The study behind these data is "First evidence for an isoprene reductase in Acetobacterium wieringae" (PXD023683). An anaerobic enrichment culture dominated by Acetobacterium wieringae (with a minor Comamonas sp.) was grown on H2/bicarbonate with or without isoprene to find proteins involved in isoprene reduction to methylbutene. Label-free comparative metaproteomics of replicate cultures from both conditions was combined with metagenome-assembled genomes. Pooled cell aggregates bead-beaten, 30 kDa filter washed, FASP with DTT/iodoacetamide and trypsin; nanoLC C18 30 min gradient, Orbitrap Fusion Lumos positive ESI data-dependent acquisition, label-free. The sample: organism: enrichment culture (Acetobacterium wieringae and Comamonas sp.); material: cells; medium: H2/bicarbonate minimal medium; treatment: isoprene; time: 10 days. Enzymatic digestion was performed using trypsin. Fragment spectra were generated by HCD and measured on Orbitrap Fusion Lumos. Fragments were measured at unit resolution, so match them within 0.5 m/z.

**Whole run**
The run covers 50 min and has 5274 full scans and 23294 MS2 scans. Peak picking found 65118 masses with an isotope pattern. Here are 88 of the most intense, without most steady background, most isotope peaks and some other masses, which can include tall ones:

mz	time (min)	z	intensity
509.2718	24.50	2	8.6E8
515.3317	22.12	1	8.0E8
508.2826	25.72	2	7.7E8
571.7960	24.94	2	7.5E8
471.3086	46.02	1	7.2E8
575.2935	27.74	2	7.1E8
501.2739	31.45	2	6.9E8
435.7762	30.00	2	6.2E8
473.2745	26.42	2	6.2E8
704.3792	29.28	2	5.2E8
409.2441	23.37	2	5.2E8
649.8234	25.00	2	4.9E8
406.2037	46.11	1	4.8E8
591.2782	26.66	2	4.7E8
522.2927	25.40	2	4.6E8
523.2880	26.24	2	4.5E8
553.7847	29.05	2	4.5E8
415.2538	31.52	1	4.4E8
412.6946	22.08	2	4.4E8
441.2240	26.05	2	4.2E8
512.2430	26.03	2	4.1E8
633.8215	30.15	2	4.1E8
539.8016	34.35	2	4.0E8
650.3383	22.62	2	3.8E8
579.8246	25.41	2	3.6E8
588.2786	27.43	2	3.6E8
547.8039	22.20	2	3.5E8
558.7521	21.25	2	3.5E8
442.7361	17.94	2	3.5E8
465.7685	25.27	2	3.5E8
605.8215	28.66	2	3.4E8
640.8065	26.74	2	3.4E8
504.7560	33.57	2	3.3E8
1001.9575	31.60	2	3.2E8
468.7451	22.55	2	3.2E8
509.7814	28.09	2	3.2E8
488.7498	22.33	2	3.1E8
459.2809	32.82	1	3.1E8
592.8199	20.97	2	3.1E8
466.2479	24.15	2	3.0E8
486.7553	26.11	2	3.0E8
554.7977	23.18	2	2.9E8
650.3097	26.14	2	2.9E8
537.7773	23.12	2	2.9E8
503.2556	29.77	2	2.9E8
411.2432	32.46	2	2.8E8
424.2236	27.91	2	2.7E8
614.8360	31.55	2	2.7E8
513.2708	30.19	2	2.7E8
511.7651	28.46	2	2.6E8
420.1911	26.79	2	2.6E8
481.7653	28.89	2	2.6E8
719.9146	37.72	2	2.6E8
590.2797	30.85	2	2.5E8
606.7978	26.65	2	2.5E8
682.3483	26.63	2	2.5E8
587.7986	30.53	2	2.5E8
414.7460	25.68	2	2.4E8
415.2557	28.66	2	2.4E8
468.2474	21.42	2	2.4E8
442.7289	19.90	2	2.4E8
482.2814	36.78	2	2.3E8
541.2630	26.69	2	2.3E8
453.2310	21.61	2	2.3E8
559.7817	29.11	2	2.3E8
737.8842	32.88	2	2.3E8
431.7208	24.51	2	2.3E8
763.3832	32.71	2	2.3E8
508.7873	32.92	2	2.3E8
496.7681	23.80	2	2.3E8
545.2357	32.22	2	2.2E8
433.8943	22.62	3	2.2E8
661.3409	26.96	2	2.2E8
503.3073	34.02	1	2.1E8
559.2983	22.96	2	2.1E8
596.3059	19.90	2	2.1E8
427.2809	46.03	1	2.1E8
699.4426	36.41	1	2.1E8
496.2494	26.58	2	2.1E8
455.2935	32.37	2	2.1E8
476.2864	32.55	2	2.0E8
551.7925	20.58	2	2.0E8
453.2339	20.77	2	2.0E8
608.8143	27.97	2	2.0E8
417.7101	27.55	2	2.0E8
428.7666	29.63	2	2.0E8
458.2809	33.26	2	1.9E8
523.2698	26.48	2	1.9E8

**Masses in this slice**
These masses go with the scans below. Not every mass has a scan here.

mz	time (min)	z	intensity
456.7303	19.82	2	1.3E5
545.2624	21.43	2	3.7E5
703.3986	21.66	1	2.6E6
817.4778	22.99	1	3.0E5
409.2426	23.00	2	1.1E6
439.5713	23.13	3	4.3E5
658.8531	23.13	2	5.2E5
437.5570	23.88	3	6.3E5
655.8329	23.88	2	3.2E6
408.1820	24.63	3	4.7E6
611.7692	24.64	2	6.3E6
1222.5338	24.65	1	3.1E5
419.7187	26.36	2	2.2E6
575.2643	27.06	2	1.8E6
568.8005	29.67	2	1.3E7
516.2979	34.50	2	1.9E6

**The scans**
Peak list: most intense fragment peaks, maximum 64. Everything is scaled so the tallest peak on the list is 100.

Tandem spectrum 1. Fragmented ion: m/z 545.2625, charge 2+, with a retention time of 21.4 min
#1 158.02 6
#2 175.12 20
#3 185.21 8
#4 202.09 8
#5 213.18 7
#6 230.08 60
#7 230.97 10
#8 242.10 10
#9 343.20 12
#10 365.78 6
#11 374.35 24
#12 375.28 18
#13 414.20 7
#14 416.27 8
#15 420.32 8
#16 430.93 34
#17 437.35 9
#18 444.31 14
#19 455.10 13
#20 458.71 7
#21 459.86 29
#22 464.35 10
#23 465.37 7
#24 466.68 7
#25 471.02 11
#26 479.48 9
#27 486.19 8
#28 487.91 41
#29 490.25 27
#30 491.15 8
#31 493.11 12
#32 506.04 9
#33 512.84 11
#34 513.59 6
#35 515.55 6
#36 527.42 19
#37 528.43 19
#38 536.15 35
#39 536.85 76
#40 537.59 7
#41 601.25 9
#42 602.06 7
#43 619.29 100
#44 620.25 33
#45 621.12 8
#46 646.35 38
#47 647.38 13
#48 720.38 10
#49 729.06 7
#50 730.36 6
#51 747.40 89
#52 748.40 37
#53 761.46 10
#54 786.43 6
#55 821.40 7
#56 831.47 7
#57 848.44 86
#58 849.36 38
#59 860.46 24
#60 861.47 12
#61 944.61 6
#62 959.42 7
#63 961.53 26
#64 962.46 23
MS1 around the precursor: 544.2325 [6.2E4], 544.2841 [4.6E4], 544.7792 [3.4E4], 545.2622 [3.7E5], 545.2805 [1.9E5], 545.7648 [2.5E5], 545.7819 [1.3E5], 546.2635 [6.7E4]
ID: N[Deamidated]NLKEDAER - leaning, 80% / NN[Deamidated]LKEDAER - doubtful, 20%
Positional isomers that this scan does not fully resolve.
Explained peaks (first sequence):
m/z 175.12: y1
m/z 490.25: y4
m/z 619.29: y5
m/z 747.40: y6
m/z 374.35: y6^2
m/z 860.46: y7
m/z 430.93: y7^2
m/z 487.91: y8^2
m/z 230.08: b2
m/z 343.20: b3
m/z 786.43: b7
m/z 158.02: y1-17
m/z 601.25: y5-18
m/z 730.36: y6-17
m/z 213.18: b2-17
m/z 202.09: a2
m/z 536.15: parent-18^2
m/z 491.15: y4+i
m/z 620.25: y5+i
m/z 748.40: y6+i
m/z 861.47: y7+i

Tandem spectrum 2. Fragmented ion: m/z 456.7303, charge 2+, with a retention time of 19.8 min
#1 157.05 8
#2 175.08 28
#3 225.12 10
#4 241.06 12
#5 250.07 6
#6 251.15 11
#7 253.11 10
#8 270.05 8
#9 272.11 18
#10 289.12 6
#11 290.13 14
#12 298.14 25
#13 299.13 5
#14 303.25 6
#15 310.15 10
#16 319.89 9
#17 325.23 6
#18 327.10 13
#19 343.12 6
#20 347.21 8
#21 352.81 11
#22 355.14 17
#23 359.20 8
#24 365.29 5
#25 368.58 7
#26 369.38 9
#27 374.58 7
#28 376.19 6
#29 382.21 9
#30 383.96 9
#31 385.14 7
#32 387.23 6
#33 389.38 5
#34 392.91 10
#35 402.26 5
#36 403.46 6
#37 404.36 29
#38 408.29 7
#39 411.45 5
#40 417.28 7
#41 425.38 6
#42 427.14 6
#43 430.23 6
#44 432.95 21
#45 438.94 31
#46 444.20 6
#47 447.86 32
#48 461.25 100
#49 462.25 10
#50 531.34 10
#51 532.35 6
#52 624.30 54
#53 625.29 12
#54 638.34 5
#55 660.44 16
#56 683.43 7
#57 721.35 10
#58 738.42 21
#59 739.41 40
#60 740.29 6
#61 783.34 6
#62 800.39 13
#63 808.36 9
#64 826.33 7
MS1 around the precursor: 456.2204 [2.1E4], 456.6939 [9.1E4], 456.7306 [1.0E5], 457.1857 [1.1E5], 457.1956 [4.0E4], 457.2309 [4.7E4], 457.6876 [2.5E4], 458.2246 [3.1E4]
ID: APSVPGDNR - tentative, 40%
Explained peaks:
m/z 175.08: y1
m/z 289.12: y2
m/z 404.36: y3
m/z 461.25: y4
m/z 355.14: b4
m/z 624.30: b7
m/z 738.42: b8
m/z 157.05: y1-18
m/z 272.11: y2-17
m/z 387.23: y3-17
m/z 444.20: y4-17
m/z 721.35: b8-17
m/z 447.86: parent-18^2
m/z 462.25: y4+i
m/z 625.29: b7+i

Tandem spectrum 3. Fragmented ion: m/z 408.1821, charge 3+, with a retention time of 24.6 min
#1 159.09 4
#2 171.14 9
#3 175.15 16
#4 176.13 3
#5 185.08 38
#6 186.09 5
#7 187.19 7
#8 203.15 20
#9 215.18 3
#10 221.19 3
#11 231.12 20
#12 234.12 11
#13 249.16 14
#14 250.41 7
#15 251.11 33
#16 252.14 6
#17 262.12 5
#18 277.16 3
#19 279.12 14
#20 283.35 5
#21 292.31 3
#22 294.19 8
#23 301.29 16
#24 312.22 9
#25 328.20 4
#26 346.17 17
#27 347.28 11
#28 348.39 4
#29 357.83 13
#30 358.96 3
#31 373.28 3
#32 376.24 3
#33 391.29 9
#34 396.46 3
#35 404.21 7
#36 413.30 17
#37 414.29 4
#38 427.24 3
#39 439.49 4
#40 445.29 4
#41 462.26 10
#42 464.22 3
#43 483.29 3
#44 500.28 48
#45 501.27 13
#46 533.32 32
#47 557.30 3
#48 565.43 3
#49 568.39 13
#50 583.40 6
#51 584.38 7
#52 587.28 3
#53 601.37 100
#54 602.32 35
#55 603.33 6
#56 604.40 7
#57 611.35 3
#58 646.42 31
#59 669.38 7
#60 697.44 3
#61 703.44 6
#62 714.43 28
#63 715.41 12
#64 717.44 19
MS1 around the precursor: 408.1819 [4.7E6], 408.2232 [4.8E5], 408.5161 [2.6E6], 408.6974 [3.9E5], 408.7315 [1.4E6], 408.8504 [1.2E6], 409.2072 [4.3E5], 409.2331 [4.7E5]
ID: DDDYITSTHR - confident, 99%
Explained peaks:
m/z 175.15: y1
m/z 312.22: y2
m/z 413.30: y3
m/z 500.28: y4
m/z 601.37: y5
m/z 301.29: y5^2
m/z 714.43: y6
m/z 357.83: y6^2
m/z 231.12: b2
m/z 346.17: b3
m/z 294.19: y2-18
m/z 483.29: y4-17
m/z 203.15: a2
m/z 414.29: y3+i
m/z 501.27: y4+i
m/z 602.32: y5+i
m/z 715.41: y6+i

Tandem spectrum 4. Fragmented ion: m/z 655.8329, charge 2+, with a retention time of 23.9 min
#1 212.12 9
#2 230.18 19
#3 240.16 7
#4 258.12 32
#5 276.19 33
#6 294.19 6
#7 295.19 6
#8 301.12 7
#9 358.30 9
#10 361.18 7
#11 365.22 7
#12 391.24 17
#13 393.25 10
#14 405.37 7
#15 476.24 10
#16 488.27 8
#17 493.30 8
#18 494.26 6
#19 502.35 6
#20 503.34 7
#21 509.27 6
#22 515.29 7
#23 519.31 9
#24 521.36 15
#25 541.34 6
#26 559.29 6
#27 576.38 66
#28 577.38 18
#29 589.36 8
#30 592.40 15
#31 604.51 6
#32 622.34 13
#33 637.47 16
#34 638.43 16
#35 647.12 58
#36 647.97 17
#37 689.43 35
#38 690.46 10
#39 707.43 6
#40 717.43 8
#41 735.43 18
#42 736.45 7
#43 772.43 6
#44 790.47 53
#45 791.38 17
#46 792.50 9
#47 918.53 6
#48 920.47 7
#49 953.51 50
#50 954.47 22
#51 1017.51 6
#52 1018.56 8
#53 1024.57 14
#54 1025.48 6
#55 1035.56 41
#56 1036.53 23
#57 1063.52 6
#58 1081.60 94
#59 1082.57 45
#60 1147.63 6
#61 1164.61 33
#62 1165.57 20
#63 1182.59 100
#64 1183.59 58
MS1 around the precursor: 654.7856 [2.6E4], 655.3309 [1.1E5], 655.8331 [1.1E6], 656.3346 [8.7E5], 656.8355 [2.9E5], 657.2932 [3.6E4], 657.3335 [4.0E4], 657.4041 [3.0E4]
ID: KTGAYTIGQDEK - confident, 99%
Explained peaks:
m/z 276.19: y2
m/z 391.24: y3
m/z 519.31: y4
m/z 576.38: y5
m/z 689.43: y6
m/z 790.47: y7
m/z 953.51: y8
m/z 1024.57: y9
m/z 1081.60: y10
m/z 541.34: y10^2
m/z 1182.59: y11
m/z 230.18: b2
m/z 358.30: b4
m/z 521.36: b5
m/z 622.34: b6
m/z 735.43: b7
m/z 792.50: b8
m/z 920.47: b9
m/z 1035.56: b10
m/z 1164.61: b11
m/z 502.35: y4-17
m/z 559.29: y5-17
m/z 772.43: y7-18
m/z 1063.52: y10-18
m/z 212.12: b2-18
m/z 503.34: b5-18
m/z 717.43: b7-18
m/z 1017.51: b10-18
m/z 1018.56: b10-17
m/z 1147.63: b11-17
m/z 493.30: a5
m/z 707.43: a7
m/z 647.12: parent-18^2
m/z 577.38: y5+i
m/z 690.46: y6+i
m/z 736.45: b7+i
m/z 791.38: y7+i
m/z 954.47: y8+i
m/z 1025.48: y9+i
m/z 1036.53: b10+i
m/z 1082.57: y10+i
m/z 1183.59: y11+i

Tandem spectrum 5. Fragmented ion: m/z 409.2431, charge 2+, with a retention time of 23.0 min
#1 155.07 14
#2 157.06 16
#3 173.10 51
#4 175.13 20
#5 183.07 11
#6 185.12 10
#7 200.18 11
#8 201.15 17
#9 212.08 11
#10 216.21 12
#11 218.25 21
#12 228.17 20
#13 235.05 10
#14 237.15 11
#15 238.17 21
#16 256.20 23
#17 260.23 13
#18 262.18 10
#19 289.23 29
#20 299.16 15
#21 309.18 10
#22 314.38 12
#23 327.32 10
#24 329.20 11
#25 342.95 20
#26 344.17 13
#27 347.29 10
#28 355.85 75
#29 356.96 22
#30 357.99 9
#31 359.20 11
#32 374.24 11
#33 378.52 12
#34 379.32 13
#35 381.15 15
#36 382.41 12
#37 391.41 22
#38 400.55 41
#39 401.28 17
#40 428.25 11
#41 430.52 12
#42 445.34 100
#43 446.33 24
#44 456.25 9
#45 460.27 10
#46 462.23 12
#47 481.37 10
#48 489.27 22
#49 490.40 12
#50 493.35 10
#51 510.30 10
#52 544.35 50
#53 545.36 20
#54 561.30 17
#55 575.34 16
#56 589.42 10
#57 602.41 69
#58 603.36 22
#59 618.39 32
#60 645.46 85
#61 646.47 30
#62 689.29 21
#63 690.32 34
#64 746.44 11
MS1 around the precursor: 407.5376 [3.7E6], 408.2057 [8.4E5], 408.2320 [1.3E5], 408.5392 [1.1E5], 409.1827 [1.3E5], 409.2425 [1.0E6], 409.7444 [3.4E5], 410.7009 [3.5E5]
ID: ATTVGVAAK - fairly confident, 95%
Explained peaks:
m/z 218.25: y2
m/z 289.23: y3
m/z 445.34: y5
m/z 544.35: y6
m/z 645.46: y7
m/z 746.44: y8
m/z 173.10: b2
m/z 200.18: y2-18
m/z 201.15: y2-17
m/z 428.25: y5-17
m/z 155.07: b2-18
m/z 256.20: b3-18
m/z 400.55: parent-18^2
m/z 446.33: y5+i
m/z 545.36: y6+i
m/z 646.47: y7+i

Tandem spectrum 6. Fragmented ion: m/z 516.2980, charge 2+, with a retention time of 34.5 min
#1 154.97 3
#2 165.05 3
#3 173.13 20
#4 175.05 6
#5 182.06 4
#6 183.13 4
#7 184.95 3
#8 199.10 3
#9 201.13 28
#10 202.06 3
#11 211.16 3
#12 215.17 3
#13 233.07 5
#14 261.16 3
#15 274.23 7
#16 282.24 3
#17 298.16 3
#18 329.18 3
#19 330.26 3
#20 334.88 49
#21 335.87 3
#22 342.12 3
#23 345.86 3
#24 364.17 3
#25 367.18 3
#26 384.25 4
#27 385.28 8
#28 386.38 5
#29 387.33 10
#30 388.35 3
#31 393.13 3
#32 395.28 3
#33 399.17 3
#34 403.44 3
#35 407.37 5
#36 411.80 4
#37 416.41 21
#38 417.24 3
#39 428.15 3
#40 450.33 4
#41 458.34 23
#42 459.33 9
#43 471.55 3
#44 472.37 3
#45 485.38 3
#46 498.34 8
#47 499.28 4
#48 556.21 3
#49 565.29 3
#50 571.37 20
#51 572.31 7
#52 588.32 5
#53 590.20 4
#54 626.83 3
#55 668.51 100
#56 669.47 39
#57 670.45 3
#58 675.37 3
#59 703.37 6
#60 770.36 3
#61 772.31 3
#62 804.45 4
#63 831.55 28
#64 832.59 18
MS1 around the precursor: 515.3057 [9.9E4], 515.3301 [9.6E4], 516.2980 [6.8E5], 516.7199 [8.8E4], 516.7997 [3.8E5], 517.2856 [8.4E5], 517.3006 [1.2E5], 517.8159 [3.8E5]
ID: AEYPLAIVR - confident, 98%
Explained peaks:
m/z 175.05: y1
m/z 274.23: y2
m/z 387.33: y3
m/z 458.34: y4
m/z 571.37: y5
m/z 668.51: y6
m/z 334.88: y6^2
m/z 831.55: y7
m/z 416.41: y7^2
m/z 201.13: b2
m/z 364.17: b3
m/z 556.21: b5-18
m/z 173.13: a2
m/z 388.35: y3+i
m/z 459.33: y4+i
m/z 572.31: y5+i
m/z 669.47: y6+i
m/z 832.59: y7+i

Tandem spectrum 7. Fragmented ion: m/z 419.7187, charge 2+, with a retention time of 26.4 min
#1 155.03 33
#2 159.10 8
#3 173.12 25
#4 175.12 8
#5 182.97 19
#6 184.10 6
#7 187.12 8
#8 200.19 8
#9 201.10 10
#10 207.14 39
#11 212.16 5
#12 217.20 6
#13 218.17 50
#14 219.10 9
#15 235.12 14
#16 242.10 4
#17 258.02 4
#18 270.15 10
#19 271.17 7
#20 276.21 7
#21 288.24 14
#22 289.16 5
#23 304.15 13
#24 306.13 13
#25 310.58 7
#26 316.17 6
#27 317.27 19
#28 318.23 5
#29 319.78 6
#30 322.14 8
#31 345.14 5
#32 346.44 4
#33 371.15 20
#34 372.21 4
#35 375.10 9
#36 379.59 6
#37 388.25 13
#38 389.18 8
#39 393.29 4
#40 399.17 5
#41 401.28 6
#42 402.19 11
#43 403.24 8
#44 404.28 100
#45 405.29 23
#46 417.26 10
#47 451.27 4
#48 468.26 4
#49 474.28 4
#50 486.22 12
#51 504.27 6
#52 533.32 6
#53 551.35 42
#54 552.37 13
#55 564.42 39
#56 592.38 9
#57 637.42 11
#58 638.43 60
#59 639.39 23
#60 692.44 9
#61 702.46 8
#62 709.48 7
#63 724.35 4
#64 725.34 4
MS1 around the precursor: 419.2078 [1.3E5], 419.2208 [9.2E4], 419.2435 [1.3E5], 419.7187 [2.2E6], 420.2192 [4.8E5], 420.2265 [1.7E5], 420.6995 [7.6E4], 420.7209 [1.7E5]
ID: EASFSVAK - confident, 99%
Explained peaks:
m/z 218.17: y2
m/z 317.27: y3
m/z 404.28: y4
m/z 551.35: y5
m/z 276.21: y5^2
m/z 638.43: y6
m/z 319.78: y6^2
m/z 709.48: y7
m/z 201.10: b2
m/z 288.24: b3
m/z 200.19: y2-18
m/z 533.32: y5-18
m/z 270.15: b3-18
m/z 417.26: b4-18
m/z 504.27: b5-18
m/z 173.12: a2
m/z 692.44: b7 or y7-17
m/z 405.29: y4+i
m/z 552.37: y5+i
m/z 639.39: y6+i

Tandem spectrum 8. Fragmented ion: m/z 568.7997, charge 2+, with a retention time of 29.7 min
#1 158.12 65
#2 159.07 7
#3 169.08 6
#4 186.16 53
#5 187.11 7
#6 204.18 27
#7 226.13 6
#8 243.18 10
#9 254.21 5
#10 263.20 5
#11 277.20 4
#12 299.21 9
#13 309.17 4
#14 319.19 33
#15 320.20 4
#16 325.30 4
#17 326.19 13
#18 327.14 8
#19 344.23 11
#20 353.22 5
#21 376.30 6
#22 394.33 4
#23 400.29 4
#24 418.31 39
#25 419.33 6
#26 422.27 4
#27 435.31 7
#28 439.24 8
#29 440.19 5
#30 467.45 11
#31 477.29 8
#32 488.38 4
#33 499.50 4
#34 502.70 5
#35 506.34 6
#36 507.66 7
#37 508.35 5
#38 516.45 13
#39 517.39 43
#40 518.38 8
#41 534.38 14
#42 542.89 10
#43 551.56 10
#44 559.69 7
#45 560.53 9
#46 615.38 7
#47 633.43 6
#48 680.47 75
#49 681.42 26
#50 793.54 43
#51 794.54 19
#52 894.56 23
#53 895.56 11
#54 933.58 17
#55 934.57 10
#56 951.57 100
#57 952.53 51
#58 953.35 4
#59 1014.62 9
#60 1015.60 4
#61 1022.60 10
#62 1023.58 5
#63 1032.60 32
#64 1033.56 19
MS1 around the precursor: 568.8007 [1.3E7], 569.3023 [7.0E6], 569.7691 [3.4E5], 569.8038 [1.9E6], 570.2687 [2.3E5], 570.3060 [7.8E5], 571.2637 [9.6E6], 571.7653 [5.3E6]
ID: NAGTLYVVDGK - confident, 99%
Explained peaks:
m/z 204.18: y2
m/z 319.19: y3
m/z 418.31: y4
m/z 517.39: y5
m/z 680.47: y6
m/z 793.54: y7
m/z 894.56: y8
m/z 951.57: y9
m/z 1022.60: y10
m/z 186.16: b2
m/z 243.18: b3
m/z 344.23: b4
m/z 400.29: y4-18
m/z 499.50: y5-18
m/z 467.45: y9-18^2
m/z 169.08: b2-17
m/z 226.13: b3-17
m/z 326.19: b4-18
m/z 158.12: a2
m/z 933.58: b9 or y9-18
m/z 419.33: y4+i
m/z 518.38: y5+i
m/z 681.42: y6+i
m/z 794.54: y7+i
m/z 895.56: y8+i
m/z 952.53: y9+i
m/z 1023.58: y10+i

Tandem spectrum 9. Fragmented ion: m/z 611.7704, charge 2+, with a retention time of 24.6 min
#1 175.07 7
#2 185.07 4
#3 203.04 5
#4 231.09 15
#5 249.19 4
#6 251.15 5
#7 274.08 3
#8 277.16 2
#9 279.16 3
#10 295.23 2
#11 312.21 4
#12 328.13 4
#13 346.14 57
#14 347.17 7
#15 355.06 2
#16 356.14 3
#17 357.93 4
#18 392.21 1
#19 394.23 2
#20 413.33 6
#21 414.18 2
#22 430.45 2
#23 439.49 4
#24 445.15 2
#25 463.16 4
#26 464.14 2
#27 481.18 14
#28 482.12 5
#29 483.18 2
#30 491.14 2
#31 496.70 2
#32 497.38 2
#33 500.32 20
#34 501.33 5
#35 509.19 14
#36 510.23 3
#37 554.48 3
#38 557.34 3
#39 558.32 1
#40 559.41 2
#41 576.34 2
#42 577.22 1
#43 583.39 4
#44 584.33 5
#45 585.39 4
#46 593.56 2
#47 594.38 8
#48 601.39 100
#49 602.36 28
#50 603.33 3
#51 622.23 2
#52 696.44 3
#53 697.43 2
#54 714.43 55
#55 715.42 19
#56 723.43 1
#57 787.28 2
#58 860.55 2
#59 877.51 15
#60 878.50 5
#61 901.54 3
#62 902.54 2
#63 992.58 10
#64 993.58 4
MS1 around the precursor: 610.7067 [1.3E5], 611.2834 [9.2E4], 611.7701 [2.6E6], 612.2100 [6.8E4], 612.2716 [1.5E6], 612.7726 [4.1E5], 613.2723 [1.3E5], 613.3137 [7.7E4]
The same neutral mass as scan 3, in a different charge state and at about the same time. Shared peaks include scan 3's b3, y1, y2, y3, y4, y5, y6 and y6^2.
ID: DDDYITSTHR - confident, 99%
Explained peaks:
m/z 175.07: y1
m/z 312.21: y2
m/z 413.33: y3
m/z 500.32: y4
m/z 601.39: y5
m/z 714.43: y6
m/z 357.93: y6^2
m/z 877.51: y7
m/z 992.58: y8
m/z 554.48: y9^2
m/z 231.09: b2
m/z 346.14: b3
m/z 509.19: b4
m/z 622.23: b5
m/z 583.39: y5-18
m/z 584.33: y5-17
m/z 696.44: y6-18
m/z 328.13: b3-18
m/z 491.14: b4-18
m/z 203.04: a2
m/z 481.18: a4
m/z 414.18: y3+i
m/z 501.33: y4+i
m/z 510.23: b4+i
m/z 602.36: y5+i
m/z 715.42: y6+i
m/z 878.50: y7+i
m/z 993.58: y8+i

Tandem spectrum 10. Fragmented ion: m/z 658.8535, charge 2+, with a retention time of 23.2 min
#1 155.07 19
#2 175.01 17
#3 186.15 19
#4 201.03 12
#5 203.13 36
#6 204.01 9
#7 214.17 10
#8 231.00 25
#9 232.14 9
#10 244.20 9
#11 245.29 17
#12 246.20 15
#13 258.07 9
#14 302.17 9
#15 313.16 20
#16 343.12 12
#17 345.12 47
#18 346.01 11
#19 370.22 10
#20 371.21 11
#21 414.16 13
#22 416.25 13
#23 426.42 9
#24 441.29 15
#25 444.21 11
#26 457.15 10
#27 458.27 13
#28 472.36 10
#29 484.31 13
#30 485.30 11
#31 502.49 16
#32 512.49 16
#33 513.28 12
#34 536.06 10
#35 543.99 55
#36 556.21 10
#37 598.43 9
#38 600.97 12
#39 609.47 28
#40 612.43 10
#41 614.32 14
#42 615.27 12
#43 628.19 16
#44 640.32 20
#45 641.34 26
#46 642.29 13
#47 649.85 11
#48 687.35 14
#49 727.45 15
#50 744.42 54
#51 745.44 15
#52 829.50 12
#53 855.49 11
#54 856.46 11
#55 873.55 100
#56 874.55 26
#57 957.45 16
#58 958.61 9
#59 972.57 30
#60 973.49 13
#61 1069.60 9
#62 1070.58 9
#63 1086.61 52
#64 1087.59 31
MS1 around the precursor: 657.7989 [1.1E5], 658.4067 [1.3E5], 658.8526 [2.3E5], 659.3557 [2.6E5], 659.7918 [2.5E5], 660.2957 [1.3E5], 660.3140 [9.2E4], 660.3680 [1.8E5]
ID: VMNVEGGKQQVK - confident, 99%
Explained peaks:
m/z 246.20: y2
m/z 744.42: y7
m/z 873.55: y8
m/z 972.57: y9
m/z 1086.61: y10
m/z 543.99: y10^2
m/z 609.47: y11^2
m/z 231.00: b2
m/z 345.12: b3
m/z 444.21: b4
m/z 484.31: y4-18
m/z 612.43: y5-18
m/z 727.45: y7-17
m/z 855.49: y8-18
m/z 856.46: y8-17
m/z 1069.60: y10-17
m/z 556.21: b5-17
m/z 203.13: a2
m/z 416.25: a4
m/z 687.35: b7 or y6
m/z 649.85: parent-18^2
m/z 745.44: y7+i
m/z 874.55: y8+i
m/z 973.49: y9+i
m/z 1087.59: y10+i

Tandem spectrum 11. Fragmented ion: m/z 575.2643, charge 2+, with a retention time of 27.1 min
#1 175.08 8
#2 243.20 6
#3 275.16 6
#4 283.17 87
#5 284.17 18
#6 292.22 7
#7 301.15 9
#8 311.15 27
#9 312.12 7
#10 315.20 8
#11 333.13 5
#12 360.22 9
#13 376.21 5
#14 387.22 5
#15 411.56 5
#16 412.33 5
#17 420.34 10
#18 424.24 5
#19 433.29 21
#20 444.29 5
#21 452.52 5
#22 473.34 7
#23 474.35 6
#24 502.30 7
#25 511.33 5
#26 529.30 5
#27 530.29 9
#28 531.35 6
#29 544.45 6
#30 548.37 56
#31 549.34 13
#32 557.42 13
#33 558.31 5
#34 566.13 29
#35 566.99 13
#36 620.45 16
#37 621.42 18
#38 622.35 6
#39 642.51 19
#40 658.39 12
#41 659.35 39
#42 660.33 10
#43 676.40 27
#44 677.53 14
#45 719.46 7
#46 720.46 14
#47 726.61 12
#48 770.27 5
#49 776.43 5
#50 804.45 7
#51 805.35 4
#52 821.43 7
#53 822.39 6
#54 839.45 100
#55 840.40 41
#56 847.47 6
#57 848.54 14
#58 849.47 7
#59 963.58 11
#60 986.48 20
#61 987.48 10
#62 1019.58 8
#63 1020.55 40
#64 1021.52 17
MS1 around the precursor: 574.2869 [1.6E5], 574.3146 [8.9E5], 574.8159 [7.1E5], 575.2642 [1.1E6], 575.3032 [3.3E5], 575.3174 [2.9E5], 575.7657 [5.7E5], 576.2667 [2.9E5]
ID: YFYQN[Deamidated]GTGAK - confident, 99%
Explained peaks:
m/z 275.16: y3
m/z 376.21: y4
m/z 433.29: y5
m/z 548.37: y6
m/z 676.40: y7
m/z 839.45: y8
m/z 420.34: y8^2
m/z 986.48: y9
m/z 311.15: b2
m/z 530.29: y6-18
m/z 658.39: y7-18
m/z 659.35: y7-17
m/z 821.43: y8-18
m/z 283.17: a2
m/z 847.47: a7
m/z 566.13: parent-18^2
m/z 549.34: y6+i
m/z 660.33: y7-17+i
m/z 677.53: y7+i
m/z 840.40: y8+i
m/z 987.48: y9+i

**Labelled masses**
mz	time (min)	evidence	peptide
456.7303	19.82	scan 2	APSVPGDNR (only a guess)
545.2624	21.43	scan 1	N[Deamidated]NLKEDAER (site uncertain)
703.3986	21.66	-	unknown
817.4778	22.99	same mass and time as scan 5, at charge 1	ATTVGVAAK
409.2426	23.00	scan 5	ATTVGVAAK
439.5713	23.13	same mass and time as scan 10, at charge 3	VMNVEGGKQQVK
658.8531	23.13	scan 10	VMNVEGGKQQVK
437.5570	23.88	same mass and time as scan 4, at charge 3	KTGAYTIGQDEK
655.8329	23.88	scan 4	KTGAYTIGQDEK
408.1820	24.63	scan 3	DDDYITSTHR
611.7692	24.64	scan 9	DDDYITSTHR
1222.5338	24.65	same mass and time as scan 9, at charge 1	DDDYITSTHR
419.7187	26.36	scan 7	EASFSVAK
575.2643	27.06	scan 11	YFYQN[Deamidated]GTGAK
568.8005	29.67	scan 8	NAGTLYVVDGK
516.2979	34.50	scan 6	AEYPLAIVR